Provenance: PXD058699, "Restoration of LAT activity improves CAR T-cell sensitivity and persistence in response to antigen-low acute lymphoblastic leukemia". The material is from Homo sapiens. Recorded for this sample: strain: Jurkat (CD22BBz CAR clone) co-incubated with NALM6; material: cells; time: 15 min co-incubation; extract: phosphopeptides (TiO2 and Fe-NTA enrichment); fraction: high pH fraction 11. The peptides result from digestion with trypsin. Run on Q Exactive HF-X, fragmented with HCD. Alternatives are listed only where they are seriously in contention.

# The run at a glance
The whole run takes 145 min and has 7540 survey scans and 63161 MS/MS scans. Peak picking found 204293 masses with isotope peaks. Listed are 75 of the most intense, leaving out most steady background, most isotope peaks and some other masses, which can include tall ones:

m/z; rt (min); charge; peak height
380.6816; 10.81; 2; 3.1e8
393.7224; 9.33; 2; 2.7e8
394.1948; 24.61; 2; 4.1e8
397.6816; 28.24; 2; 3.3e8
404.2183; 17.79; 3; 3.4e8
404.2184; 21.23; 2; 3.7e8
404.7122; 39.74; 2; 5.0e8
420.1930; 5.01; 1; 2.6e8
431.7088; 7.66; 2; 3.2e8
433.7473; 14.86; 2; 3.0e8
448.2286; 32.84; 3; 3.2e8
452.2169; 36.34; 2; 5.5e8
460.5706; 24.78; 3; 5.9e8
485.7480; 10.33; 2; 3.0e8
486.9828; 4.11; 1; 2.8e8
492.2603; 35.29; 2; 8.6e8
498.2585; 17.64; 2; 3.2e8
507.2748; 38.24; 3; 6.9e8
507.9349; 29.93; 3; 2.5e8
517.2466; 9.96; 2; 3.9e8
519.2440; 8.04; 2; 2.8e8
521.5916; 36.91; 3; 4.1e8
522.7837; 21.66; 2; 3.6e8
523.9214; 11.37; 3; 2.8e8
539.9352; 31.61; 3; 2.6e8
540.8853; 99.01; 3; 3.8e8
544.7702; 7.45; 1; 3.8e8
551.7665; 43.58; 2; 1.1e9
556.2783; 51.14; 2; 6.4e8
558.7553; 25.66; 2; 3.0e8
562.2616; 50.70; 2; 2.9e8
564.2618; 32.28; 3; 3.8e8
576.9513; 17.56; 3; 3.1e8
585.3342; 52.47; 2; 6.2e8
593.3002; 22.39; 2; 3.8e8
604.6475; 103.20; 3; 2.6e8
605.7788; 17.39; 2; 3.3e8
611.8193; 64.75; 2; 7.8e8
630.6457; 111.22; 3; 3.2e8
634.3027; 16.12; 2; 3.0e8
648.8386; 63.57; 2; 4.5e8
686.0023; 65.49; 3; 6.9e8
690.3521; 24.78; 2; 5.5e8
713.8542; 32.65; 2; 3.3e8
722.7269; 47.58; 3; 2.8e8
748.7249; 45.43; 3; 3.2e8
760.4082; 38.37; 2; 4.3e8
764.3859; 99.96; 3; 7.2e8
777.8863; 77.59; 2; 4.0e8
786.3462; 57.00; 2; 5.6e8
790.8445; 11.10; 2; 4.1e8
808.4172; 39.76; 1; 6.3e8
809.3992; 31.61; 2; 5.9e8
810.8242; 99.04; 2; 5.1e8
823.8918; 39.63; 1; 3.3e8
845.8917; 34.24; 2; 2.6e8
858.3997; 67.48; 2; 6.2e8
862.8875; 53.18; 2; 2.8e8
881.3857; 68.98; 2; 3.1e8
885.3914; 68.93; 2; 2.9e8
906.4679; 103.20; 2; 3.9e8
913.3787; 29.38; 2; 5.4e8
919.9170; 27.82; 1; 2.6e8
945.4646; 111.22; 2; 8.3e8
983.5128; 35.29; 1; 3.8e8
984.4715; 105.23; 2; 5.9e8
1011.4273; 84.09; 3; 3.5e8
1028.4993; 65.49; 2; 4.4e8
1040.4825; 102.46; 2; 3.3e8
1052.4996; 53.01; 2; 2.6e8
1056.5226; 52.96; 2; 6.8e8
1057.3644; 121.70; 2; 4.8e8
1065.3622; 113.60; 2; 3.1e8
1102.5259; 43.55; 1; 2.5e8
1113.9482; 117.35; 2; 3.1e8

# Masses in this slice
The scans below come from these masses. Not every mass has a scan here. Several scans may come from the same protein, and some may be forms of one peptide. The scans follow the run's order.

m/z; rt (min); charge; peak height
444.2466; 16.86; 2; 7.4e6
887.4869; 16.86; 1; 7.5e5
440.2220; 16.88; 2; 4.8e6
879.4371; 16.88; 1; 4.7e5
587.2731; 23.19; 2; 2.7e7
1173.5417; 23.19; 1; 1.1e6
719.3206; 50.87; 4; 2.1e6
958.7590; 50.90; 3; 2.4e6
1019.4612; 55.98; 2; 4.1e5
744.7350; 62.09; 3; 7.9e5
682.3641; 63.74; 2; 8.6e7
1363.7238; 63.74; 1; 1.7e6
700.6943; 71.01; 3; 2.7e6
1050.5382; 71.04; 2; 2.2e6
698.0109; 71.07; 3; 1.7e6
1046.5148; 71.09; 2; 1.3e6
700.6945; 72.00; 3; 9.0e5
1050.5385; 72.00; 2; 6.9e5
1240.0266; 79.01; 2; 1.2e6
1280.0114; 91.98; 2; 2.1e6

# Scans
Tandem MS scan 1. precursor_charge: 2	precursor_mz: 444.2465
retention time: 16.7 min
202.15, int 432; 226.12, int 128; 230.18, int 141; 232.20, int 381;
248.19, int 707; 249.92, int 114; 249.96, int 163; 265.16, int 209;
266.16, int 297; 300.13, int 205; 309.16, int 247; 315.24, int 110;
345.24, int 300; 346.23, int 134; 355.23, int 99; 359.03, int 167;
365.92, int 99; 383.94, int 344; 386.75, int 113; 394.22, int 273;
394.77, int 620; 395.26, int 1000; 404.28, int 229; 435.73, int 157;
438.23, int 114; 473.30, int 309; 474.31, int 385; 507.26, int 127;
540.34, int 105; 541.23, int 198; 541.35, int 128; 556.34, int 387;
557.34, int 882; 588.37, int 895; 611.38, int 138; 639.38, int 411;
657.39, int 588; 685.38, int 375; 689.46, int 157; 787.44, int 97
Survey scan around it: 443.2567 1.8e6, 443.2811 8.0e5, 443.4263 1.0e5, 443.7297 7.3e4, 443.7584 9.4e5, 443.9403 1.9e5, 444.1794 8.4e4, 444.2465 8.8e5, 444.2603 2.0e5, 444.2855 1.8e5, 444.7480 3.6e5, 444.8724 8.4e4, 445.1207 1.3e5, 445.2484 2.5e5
First choice: K[Label:2H(4)]S[Phospho]PSGPVK[Label:2H(4)]
P(correct): 0.99
Peak assignments: 404.28 y4, 588.37 y6, 300.13 b2, 541.23 b5, 232.20 y2-H2O, 473.30 y5-H2O, 657.39 y7-H3PO4, 202.15 b2-H3PO4, 639.38 b7-H3PO4, 395.26 precursor-H3PO4²⁺, 435.73 precursor-NH3²⁺, 438.23 internal PSGPV

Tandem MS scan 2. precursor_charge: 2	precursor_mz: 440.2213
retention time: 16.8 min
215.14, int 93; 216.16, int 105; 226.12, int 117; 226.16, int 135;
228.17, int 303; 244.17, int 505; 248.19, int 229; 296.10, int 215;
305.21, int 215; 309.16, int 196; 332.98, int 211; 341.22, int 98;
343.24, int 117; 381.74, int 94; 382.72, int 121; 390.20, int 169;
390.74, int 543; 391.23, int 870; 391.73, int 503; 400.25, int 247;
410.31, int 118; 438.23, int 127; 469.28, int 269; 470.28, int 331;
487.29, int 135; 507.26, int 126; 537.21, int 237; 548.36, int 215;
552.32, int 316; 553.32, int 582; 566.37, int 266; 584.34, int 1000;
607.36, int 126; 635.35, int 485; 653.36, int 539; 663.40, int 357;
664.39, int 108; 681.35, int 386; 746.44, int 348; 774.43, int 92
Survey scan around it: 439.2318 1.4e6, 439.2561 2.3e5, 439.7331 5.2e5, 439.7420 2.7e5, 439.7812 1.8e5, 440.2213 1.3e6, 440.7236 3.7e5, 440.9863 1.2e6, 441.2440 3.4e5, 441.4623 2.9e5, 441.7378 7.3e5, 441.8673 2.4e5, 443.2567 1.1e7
First choice: KS[Phospho]PSGPVK
P(correct): 0.99
Peak assignments: 343.24 y3, 400.25 y4, 487.29 y5, 584.34 y6, 296.10 b2, 537.21 b5, 228.17 y2-H2O, 469.28 y5-H2O, 653.36 y7-H3PO4, 635.35 b7-H3PO4, 391.23 precursor-H3PO4²⁺, 438.23 internal PSGPV

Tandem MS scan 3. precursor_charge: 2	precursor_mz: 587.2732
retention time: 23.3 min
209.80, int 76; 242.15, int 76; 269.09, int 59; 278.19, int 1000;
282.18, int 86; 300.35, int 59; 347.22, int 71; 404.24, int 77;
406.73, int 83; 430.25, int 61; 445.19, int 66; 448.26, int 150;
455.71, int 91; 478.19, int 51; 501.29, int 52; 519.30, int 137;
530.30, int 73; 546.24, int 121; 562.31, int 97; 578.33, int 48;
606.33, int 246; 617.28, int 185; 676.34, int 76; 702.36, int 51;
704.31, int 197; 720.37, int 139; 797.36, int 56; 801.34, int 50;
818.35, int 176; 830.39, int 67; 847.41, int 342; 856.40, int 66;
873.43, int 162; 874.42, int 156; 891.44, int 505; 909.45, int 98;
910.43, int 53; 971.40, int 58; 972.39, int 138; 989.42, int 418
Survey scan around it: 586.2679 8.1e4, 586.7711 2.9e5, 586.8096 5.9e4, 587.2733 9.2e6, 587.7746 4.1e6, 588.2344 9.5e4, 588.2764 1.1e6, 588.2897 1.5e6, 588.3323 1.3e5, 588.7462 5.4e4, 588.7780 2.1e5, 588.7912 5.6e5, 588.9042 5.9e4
First choice: AIGNNSATS[Phospho]PR[Label:13C(6)]
P(correct): 0.99
Peak assignments: 278.19 y2, 445.19 y3, 546.24 y4, 617.28 y5, 704.31 y6, 818.35 y7, 989.42 y9, 242.15 b3, 347.22 y3-H3PO4, 448.26 y4-H3PO4, 519.30 y5-H3PO4, 606.33 y6-H3PO4, 720.37 y7-H3PO4, 891.44 y9-H3PO4, 971.40 y9-H2O, 972.39 y9-NH3

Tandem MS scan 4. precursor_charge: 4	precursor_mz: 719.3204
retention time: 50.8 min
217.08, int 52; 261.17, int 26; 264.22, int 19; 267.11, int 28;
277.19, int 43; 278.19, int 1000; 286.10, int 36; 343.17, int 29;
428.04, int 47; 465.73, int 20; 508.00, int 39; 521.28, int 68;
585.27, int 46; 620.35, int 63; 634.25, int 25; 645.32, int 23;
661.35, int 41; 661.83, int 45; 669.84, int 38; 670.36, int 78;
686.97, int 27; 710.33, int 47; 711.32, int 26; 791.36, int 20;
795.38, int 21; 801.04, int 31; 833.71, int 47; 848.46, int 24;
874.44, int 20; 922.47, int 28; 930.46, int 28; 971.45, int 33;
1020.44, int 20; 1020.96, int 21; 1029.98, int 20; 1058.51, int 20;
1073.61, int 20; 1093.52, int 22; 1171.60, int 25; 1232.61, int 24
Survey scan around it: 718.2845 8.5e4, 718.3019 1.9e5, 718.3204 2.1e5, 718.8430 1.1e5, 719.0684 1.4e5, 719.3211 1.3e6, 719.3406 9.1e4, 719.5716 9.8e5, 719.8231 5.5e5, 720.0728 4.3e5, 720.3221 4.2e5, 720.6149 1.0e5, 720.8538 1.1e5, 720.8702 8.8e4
First choice: SESGTDLR[Label:13C(6)]EHS[Phospho]PSES[Phospho]EK[Label:2H(4)]EVVGADPR[Label:13C(6)]
P(correct): 0.20
Next best: SES[Phospho]GTDLR[Label:13C(6)]EHS[Phospho]PSESEK[Label:2H(4)]EVVGADPR[Label:13C(6)] (confidence 0.20); SESGTDLR[Label:13C(6)]EHS[Phospho]PS[Phospho]ESEK[Label:2H(4)]EVVGADPR[Label:13C(6)] (confidence 0.15); SES[Phospho]GTDLR[Label:13C(6)]EHSPSES[Phospho]EK[Label:2H(4)]EVVGADPR[Label:13C(6)] (confidence 0.10)
The doubt is over which residue is modified.
Peak assignments for the first candidate: 278.19 y2, 521.28 y5, 620.35 y6, 848.46 y8, 795.38 y14²⁺, 217.08 b2, 261.17 y2-NH3, 286.10 b3-H2O, 267.11 internal EH

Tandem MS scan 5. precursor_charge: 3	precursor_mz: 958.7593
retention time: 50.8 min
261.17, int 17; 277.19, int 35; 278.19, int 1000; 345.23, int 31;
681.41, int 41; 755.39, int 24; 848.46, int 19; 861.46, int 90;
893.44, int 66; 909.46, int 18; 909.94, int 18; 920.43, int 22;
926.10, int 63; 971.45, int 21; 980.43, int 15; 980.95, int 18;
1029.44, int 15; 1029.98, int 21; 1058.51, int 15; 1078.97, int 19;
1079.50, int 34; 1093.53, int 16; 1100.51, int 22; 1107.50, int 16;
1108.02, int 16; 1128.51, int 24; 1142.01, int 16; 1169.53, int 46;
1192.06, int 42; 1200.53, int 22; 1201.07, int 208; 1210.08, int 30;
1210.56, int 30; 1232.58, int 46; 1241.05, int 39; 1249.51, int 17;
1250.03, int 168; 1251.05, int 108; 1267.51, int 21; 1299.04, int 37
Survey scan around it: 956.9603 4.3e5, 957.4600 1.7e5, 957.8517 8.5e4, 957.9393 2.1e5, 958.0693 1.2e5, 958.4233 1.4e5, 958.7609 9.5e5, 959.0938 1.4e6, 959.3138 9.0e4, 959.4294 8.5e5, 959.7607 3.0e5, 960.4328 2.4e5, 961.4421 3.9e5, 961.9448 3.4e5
First choice: S[Phospho]ESGTDLR[Label:13C(6)]EHS[Phospho]PSESEK[Label:2H(4)]EVVGADPR[Label:13C(6)]
P(correct): 0.40
Next best: SES[Phospho]GTDLR[Label:13C(6)]EHS[Phospho]PSESEK[Label:2H(4)]EVVGADPR[Label:13C(6)] (confidence 0.30); SESGT[Phospho]DLR[Label:13C(6)]EHS[Phospho]PSESEK[Label:2H(4)]EVVGADPR[Label:13C(6)] (confidence 0.10)
The doubt is over which residue is modified.
Peak assignments for the first candidate: 278.19 y2, 848.46 y8, 755.39 y14²⁺, 1299.04 b23²⁺, 261.17 y2-NH3, 1100.51 b10-H3PO4, 1267.51 b11-H3PO4, 1029.44 b18-H3PO4²⁺, 1078.97 b19-H3PO4²⁺, 1128.51 b20-H3PO4²⁺, 1250.03 b23-H3PO4²⁺, 926.10 precursor-H3PO4³⁺

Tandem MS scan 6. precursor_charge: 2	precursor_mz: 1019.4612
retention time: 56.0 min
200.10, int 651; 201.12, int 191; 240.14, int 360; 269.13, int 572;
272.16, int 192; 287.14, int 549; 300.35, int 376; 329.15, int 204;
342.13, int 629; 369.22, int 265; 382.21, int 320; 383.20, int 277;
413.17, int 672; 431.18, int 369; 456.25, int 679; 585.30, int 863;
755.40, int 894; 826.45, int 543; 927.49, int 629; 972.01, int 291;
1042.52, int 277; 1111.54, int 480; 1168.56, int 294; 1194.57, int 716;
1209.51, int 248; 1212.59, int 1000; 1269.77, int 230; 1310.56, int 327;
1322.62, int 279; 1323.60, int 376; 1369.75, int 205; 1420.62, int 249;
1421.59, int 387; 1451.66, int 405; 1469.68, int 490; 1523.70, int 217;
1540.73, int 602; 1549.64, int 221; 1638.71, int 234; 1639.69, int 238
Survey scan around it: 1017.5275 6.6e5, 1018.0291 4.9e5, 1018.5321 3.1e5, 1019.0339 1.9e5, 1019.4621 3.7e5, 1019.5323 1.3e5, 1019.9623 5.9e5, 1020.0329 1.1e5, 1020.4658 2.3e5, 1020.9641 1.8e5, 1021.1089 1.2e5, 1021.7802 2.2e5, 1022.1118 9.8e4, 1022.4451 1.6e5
First choice: AQSLAEQTS[Phospho]DTAGLESSTR[Label:13C(6)]
P(correct): 0.99
Peak assignments: 369.22 y3, 456.25 y4, 585.30 y5, 755.40 y7, 826.45 y8, 927.49 y9, 1042.52 y10, 1209.51 y11, 1310.56 y12, 1638.71 y15, 200.10 b2, 287.14 b3, 1111.54 y11-H3PO4, 1212.59 y12-H3PO4, 1420.62 y13-H2O, 1421.59 y13-NH3, 1469.68 y14-H3PO4, 1549.64 y14-H2O, 1540.73 y15-H3PO4, 269.13 b3-H2O, 382.21 b4-H2O, 383.20 b4-NH3, 201.12 internal SL, 272.16 internal SLA, 329.15 internal AEQ

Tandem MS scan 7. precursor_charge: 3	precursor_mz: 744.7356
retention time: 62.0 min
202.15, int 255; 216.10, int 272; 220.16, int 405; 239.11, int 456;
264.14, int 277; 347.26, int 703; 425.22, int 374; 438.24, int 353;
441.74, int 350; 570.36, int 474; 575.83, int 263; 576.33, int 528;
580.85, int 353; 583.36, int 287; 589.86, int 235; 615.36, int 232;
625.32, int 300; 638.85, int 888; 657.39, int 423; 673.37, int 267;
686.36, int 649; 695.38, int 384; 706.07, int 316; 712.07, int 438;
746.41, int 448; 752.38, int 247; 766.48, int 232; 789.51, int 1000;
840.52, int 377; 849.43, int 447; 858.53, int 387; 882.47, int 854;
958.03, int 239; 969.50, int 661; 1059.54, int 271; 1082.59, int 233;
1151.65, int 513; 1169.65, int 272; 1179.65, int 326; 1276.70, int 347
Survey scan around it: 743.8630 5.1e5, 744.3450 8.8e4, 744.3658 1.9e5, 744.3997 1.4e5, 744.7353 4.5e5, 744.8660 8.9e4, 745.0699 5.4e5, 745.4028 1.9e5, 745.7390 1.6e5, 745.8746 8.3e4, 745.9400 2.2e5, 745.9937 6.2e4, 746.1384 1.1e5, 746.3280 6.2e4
First choice: K[Label:2H(4)]SPSGPVK[Label:2H(4)]S[Phospho]PPLSPVGTT[Phospho]PVK[Label:2H(4)]
P(correct): 0.65
Next best: K[Label:2H(4)]SPSGPVK[Label:2H(4)]S[Phospho]PPLSPVGT[Phospho]TPVK[Label:2H(4)] (confidence 0.25)
The doubt is over which residue is modified.
Peak assignments for the first candidate: 347.26 y3, 882.47 y8, 441.74 y8²⁺, 969.50 y9, 1082.59 y10, 1179.65 y11, 1276.70 y12, 638.85 y12²⁺, 220.16 b2, 657.39 b7, 789.51 b8, 589.86 y12-H3PO4²⁺, 673.37 y13-H3PO4²⁺, 958.03 y19-H3PO4²⁺, 202.15 b2-H2O, 858.53 b9-H3PO4, 583.36 b12-H3PO4²⁺, 712.07 precursor-H3PO4³⁺, 438.24 internal PSGPV, 570.36 internal PSGPVK[Label:2H(4)]

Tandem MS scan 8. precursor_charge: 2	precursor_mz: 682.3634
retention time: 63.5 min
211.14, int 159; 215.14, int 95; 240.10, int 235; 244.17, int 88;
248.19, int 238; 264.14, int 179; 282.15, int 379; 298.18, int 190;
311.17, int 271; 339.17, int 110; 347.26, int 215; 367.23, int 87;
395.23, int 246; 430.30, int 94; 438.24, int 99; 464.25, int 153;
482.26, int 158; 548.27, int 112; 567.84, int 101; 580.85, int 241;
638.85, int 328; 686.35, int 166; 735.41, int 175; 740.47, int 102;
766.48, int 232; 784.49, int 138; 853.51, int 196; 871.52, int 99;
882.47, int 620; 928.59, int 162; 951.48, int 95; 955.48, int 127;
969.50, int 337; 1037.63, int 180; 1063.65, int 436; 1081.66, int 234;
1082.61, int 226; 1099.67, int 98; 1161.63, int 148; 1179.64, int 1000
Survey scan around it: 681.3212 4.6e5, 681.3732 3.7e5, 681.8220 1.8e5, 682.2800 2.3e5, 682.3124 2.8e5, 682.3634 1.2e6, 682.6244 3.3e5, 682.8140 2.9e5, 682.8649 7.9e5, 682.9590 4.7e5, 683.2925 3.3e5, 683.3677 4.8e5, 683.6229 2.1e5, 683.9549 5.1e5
First choice: SPPLSPVGTT[Phospho]PVK[Label:2H(4)]
P(correct): 0.95
Peak assignments: 347.26 y3, 686.35 y6, 882.47 y8, 969.50 y9, 1179.64 y11, 638.85 y12²⁺, 282.15 b3, 395.23 b4, 482.26 b5, 735.41 b8, 430.30 y4-H3PO4, 784.49 y8-H3PO4, 871.52 y9-H3PO4, 951.48 y9-H2O, 1081.66 y11-H3PO4, 1161.63 y11-H2O, 264.14 b3-H2O, 464.25 b5-H2O, 367.23 a4, 211.14 internal PL, 298.18 internal PLS

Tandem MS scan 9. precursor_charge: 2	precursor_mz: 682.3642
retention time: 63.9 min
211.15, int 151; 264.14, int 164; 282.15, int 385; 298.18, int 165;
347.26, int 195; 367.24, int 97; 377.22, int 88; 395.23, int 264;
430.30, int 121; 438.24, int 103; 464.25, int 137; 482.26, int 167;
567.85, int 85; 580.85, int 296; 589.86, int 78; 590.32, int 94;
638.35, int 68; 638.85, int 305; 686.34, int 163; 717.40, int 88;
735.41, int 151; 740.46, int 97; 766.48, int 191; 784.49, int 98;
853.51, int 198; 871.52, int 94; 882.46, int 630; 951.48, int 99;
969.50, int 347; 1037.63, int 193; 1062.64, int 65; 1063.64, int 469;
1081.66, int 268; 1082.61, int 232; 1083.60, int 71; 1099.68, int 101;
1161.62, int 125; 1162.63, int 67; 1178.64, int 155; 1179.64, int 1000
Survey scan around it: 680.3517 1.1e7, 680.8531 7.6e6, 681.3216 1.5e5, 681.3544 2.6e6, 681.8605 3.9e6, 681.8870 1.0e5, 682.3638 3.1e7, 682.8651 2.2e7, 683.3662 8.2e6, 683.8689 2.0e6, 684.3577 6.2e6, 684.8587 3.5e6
The same precursor as scan 8 and at about the same time. The peaks in common include that scan's b5, b8, y3, y6, y8, y9, y11 and y12²⁺.
First choice: SPPLSPVGTT[Phospho]PVK[Label:2H(4)]
P(correct): 0.95
Peak assignments: 347.26 y3, 686.34 y6, 882.46 y8, 969.50 y9, 1179.64 y11, 590.32 y11²⁺, 638.85 y12²⁺, 282.15 b3, 395.23 b4, 482.26 b5, 735.41 b8, 430.30 y4-H3PO4, 784.49 y8-H3PO4, 871.52 y9-H3PO4, 951.48 y9-H2O, 1081.66 y11-H3PO4, 1161.62 y11-H2O, 589.86 y12-H3PO4²⁺, 264.14 b3-H2O, 377.22 b4-H2O, 464.25 b5-H2O, 717.40 b8-H2O, 367.24 a4, 211.15 internal PL, 298.18 internal PLS

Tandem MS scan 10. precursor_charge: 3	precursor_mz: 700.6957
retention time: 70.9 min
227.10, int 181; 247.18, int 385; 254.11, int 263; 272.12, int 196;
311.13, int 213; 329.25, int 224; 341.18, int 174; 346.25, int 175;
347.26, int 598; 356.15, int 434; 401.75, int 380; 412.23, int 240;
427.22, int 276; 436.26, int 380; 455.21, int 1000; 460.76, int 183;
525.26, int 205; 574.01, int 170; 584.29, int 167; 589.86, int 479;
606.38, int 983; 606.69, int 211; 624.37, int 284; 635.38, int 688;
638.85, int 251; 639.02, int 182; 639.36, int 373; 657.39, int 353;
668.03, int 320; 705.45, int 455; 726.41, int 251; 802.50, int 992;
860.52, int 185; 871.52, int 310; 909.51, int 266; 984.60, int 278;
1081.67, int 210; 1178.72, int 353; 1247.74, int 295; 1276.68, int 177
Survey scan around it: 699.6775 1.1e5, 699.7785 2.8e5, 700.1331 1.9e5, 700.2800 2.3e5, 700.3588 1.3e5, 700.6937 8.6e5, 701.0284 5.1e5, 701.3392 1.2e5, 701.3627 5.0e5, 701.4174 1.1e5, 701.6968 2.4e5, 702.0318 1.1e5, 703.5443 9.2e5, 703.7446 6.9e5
First choice: SPSGPVK[Label:2H(4)]S[Phospho]PPLS[Phospho]PVGTTPVK[Label:2H(4)]
P(correct): 0.60
Next best: SPS[Phospho]GPVK[Label:2H(4)]SPPLS[Phospho]PVGTTPVK[Label:2H(4)] (confidence 0.25); S[Phospho]PSGPVK[Label:2H(4)]SPPLS[Phospho]PVGTTPVK[Label:2H(4)] (confidence 0.10)
The doubt is over which residue is modified.
Peak assignments for the first candidate: 347.26 y3, 606.38 y6, 705.45 y7, 802.50 y8, 401.75 y8²⁺, 1276.68 y12, 638.85 y12²⁺, 272.12 b3, 657.39 b7, 329.25 y3-H2O, 871.52 y9-H3PO4, 436.26 y9-H3PO4²⁺, 984.60 y10-H3PO4, 589.86 y12-H3PO4²⁺, 909.51 y18-H3PO4²⁺, 254.11 b3-H2O, 311.13 b4-H2O, 726.41 b8-H3PO4, 412.23 b9-H3PO4²⁺, 460.76 b10-H3PO4²⁺, 668.03 precursor-H3PO4³⁺, 341.18 internal SGPV

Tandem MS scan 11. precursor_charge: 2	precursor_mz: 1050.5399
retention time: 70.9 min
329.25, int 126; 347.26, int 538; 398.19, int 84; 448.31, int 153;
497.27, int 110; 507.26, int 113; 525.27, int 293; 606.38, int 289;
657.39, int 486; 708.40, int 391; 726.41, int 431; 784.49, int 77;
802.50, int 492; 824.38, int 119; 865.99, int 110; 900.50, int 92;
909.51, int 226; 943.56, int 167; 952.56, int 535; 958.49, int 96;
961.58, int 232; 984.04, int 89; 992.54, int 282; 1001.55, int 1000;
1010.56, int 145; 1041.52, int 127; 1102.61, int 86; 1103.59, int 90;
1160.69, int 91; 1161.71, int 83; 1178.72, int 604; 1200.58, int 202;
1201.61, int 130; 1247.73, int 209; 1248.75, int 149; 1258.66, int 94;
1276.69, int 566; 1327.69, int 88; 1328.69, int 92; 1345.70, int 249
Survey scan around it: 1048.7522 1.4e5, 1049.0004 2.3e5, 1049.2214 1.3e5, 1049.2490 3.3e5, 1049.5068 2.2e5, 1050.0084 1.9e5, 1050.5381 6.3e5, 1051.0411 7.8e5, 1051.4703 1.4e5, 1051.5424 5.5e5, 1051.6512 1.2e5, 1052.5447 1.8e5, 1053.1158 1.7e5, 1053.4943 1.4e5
First choice: SPSGPVK[Label:2H(4)]S[Phospho]PPLS[Phospho]PVGTTPVK[Label:2H(4)]
P(correct): 0.90
Peak assignments: 347.26 y3, 448.31 y4, 606.38 y6, 802.50 y8, 1276.69 y12, 958.49 y18²⁺, 525.27 b6, 657.39 b7, 824.38 b8, 329.25 y3-H2O, 784.49 y8-H2O, 1178.72 y12-H3PO4, 1258.66 y12-H2O, 1345.70 y13-H3PO4, 865.99 y17-H3PO4²⁺, 909.51 y18-H3PO4²⁺, 507.26 b6-H2O, 726.41 b8-H3PO4, 1200.58 b12-H3PO4, 497.27 a6, 1001.55 precursor-H3PO4²⁺, 1041.52 precursor-H2O²⁺

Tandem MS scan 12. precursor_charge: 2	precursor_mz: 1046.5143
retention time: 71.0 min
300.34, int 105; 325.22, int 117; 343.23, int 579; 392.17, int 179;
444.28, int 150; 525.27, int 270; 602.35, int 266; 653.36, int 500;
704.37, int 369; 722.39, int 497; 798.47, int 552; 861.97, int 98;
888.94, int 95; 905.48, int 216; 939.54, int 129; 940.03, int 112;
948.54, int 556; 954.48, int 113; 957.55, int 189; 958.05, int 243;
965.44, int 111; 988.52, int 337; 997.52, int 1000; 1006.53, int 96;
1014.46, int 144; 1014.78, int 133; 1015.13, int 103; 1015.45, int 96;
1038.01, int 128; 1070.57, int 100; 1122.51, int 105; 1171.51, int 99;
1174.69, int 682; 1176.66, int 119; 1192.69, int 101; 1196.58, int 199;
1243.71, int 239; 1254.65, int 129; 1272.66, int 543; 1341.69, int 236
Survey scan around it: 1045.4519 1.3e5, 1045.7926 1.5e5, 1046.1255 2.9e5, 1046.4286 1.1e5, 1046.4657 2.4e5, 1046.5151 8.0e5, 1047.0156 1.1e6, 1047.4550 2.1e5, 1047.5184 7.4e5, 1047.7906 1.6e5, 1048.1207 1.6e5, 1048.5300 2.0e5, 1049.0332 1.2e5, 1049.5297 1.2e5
First choice: SPSGPVKS[Phospho]PPLS[Phospho]PVGTTPVK
P(correct): 0.99
Peak assignments: 343.23 y3, 444.28 y4, 602.35 y6, 798.47 y8, 1272.66 y12, 525.27 b6, 653.36 b7, 1014.46 b10, 325.22 y3-H2O, 1174.69 y12-H3PO4, 1254.65 y12-H2O, 1341.69 y13-H3PO4, 905.48 y18-H3PO4²⁺, 722.39 b8-H3PO4, 1196.58 b12-H3PO4, 997.52 precursor-H3PO4²⁺, 1038.01 precursor-NH3²⁺

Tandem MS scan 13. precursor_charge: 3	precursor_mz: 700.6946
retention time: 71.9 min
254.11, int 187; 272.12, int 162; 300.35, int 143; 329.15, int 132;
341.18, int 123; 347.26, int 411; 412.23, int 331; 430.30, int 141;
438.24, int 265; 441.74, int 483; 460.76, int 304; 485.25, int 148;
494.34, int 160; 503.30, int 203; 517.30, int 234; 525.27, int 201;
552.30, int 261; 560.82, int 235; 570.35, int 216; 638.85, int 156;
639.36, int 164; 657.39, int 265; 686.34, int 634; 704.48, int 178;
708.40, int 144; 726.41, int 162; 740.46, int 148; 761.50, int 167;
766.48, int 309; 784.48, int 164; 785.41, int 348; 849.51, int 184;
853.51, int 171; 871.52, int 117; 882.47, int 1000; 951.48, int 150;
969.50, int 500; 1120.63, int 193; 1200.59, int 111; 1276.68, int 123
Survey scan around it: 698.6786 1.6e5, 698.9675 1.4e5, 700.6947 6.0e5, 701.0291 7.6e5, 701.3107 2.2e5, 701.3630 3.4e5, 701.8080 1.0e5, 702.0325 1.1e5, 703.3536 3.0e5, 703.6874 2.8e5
Same neutral mass as scan 11, at another charge. A modification may sit on another residue here, which would move the fragments between the two sites. Shared peaks include scan 11's b6, b7, y3 and y12.
First choice: SPSGPVK[Label:2H(4)]S[Phospho]PPLSPVGTT[Phospho]PVK[Label:2H(4)]
P(correct): 0.85
Next best: S[Phospho]PSGPVK[Label:2H(4)]SPPLSPVGTT[Phospho]PVK[Label:2H(4)] (confidence 0.10)
The doubt is over which residue is modified.
Peak assignments for the first candidate: 347.26 y3, 686.34 y6, 785.41 y7, 882.47 y8, 441.74 y8²⁺, 969.50 y9, 485.25 y9²⁺, 1276.68 y12, 638.85 y12²⁺, 272.12 b3, 329.15 b4, 525.27 b6, 657.39 b7, 430.30 y4-H3PO4, 784.48 y8-H3PO4, 871.52 y9-H3PO4, 951.48 y9-H2O, 254.11 b3-H2O, 726.41 b8-H3PO4, 412.23 b9-H3PO4²⁺, 460.76 b10-H3PO4²⁺, 517.30 b11-H3PO4²⁺, 1120.63 b12-H3PO4, 1200.59 b12-H2O, 560.82 b12-H3PO4²⁺, 341.18 internal SGPV, 438.24 internal PSGPV

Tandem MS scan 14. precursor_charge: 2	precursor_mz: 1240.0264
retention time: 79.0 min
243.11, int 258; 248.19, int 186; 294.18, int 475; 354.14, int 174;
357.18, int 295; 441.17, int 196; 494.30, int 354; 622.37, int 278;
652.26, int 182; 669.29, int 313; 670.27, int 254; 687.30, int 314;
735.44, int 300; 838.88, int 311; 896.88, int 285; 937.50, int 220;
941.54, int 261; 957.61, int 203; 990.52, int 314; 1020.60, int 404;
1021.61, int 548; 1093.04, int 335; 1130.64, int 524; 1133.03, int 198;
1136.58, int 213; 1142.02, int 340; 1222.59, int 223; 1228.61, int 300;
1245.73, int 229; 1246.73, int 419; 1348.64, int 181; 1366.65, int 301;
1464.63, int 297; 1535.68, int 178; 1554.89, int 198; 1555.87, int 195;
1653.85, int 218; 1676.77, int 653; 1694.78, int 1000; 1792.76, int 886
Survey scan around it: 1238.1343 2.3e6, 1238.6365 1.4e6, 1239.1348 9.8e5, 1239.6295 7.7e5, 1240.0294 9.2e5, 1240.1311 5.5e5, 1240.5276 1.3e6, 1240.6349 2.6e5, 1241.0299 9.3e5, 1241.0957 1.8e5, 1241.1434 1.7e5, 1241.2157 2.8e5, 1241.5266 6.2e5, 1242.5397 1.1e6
First choice: VEQNSEPC[Carbamidomethyl]AGSSS[Phospho]ESDLQTVFK
P(correct): 0.50
Next best: VEQNSEPC[Carbamidomethyl]AGSS[Phospho]SESDLQTVFK (confidence 0.35)
The doubt is over which residue is modified.
Peak assignments for the first candidate: 294.18 y2, 494.30 y4, 622.37 y5, 735.44 y6, 937.50 y8, 1464.63 y13, 1535.68 y14, 1792.76 y16, 896.88 y16²⁺, 357.18 b3, 687.30 b6, 1222.59 y11-H3PO4, 1366.65 y13-H3PO4, 1694.78 y16-H3PO4, 669.29 b6-H2O, 670.27 b6-NH3, 243.11 internal QN

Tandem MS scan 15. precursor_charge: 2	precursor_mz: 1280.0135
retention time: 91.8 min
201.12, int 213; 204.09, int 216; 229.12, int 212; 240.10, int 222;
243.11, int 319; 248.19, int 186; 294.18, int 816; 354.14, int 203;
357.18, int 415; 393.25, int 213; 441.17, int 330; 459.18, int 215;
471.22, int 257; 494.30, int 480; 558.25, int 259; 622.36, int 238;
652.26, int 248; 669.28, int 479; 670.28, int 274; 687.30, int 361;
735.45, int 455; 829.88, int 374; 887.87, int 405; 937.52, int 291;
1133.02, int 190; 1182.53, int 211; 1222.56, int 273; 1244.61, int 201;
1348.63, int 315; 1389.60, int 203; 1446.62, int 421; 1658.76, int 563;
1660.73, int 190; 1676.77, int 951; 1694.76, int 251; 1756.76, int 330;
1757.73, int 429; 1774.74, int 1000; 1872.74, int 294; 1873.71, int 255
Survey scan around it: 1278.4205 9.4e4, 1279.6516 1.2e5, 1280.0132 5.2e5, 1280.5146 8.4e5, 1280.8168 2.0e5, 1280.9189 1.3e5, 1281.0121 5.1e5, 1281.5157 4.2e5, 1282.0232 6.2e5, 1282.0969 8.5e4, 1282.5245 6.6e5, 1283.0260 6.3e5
First choice: VEQNSEPC[Carbamidomethyl]AGSSS[Phospho]ES[Phospho]DLQTVFK
P(correct): 0.25
Next best: VEQNSEPC[Carbamidomethyl]AGS[Phospho]SSES[Phospho]DLQTVFK (confidence 0.20); VEQNSEPC[Carbamidomethyl]AGSS[Phospho]SES[Phospho]DLQTVFK (confidence 0.20); VEQNSEPC[Carbamidomethyl]AGSS[Phospho]S[Phospho]ESDLQTVFK (confidence 0.15)
The doubt is over which residue is modified.
Peak assignments for the first candidate: 294.18 y2, 393.25 y3, 494.30 y4, 622.36 y5, 735.45 y6, 1872.74 y16, 229.12 b2, 357.18 b3, 471.22 b4, 558.25 b5, 687.30 b6, 1389.60 y12-H3PO4, 1446.62 y13-H3PO4, 1774.74 y16-H3PO4, 887.87 y16-H3PO4²⁺, 669.28 b6-H2O, 670.28 b6-NH3, 201.12 a2, 243.11 internal QN, 459.18 internal EQNS

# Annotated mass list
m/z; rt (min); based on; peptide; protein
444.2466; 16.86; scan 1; K[Label:2H(4)]S[Phospho]PSGPVK[Label:2H(4)]; C2orf49
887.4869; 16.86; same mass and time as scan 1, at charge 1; K[Label:2H(4)]S[Phospho]PSGPVK[Label:2H(4)]; C2orf49
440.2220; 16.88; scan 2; KS[Phospho]PSGPVK; C2orf49
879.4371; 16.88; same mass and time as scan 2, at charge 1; KS[Phospho]PSGPVK; C2orf49
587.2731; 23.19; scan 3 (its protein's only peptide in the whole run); AIGNNSATS[Phospho]PR[Label:13C(6)]; TAB2 (rests on one peptide)
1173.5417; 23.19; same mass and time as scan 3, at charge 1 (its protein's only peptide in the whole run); AIGNNSATS[Phospho]PR[Label:13C(6)]; TAB2 (rests on one peptide)
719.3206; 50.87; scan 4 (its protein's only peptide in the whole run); SESGTDLR[Label:13C(6)]EHS[Phospho]PSES[Phospho]EK[Label:2H(4)]EVVGADPR[Label:13C(6)] (only a guess); NFX1, if the peptide is right (rests on one peptide)
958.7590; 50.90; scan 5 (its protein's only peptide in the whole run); S[Phospho]ESGTDLR[Label:13C(6)]EHS[Phospho]PSESEK[Label:2H(4)]EVVGADPR[Label:13C(6)] (only a guess); NFX1, if the peptide is right (rests on one peptide)
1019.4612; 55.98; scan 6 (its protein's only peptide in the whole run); AQSLAEQTS[Phospho]DTAGLESSTR[Label:13C(6)]; NFX1 (rests on one peptide)
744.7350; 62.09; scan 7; K[Label:2H(4)]SPSGPVK[Label:2H(4)]S[Phospho]PPLSPVGTT[Phospho]PVK[Label:2H(4)] (site uncertain); C2orf49
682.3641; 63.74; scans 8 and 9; SPPLSPVGTT[Phospho]PVK[Label:2H(4)]; C2orf49
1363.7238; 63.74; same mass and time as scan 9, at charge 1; SPPLSPVGTT[Phospho]PVK[Label:2H(4)]; C2orf49
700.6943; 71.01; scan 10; SPSGPVK[Label:2H(4)]S[Phospho]PPLS[Phospho]PVGTTPVK[Label:2H(4)] (site uncertain); C2orf49
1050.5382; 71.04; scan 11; SPSGPVK[Label:2H(4)]S[Phospho]PPLS[Phospho]PVGTTPVK[Label:2H(4)]; C2orf49
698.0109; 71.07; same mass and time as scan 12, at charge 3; SPSGPVKS[Phospho]PPLS[Phospho]PVGTTPVK; C2orf49
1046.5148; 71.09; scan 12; SPSGPVKS[Phospho]PPLS[Phospho]PVGTTPVK; C2orf49
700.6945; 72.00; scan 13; SPSGPVK[Label:2H(4)]S[Phospho]PPLSPVGTT[Phospho]PVK[Label:2H(4)] (site uncertain); C2orf49
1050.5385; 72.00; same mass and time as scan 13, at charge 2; SPSGPVK[Label:2H(4)]S[Phospho]PPLSPVGTT[Phospho]PVK[Label:2H(4)] (site uncertain); C2orf49
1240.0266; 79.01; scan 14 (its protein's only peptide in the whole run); VEQNSEPC[Carbamidomethyl]AGSSS[Phospho]ESDLQTVFK (only a guess); UBR7, if the peptide is right (rests on one peptide)
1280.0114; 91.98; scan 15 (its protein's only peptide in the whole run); VEQNSEPC[Carbamidomethyl]AGSSS[Phospho]ES[Phospho]DLQTVFK (only a guess); UBR7, if the peptide is right (rests on one peptide)

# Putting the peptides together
- Scans 1, 2, 7, 8, 9, 10, 11, 12 and 13: 4 peptides of Ashwin (C2orf49, Q9BVC5). These scans cover residues 181-201 of its 232 residues.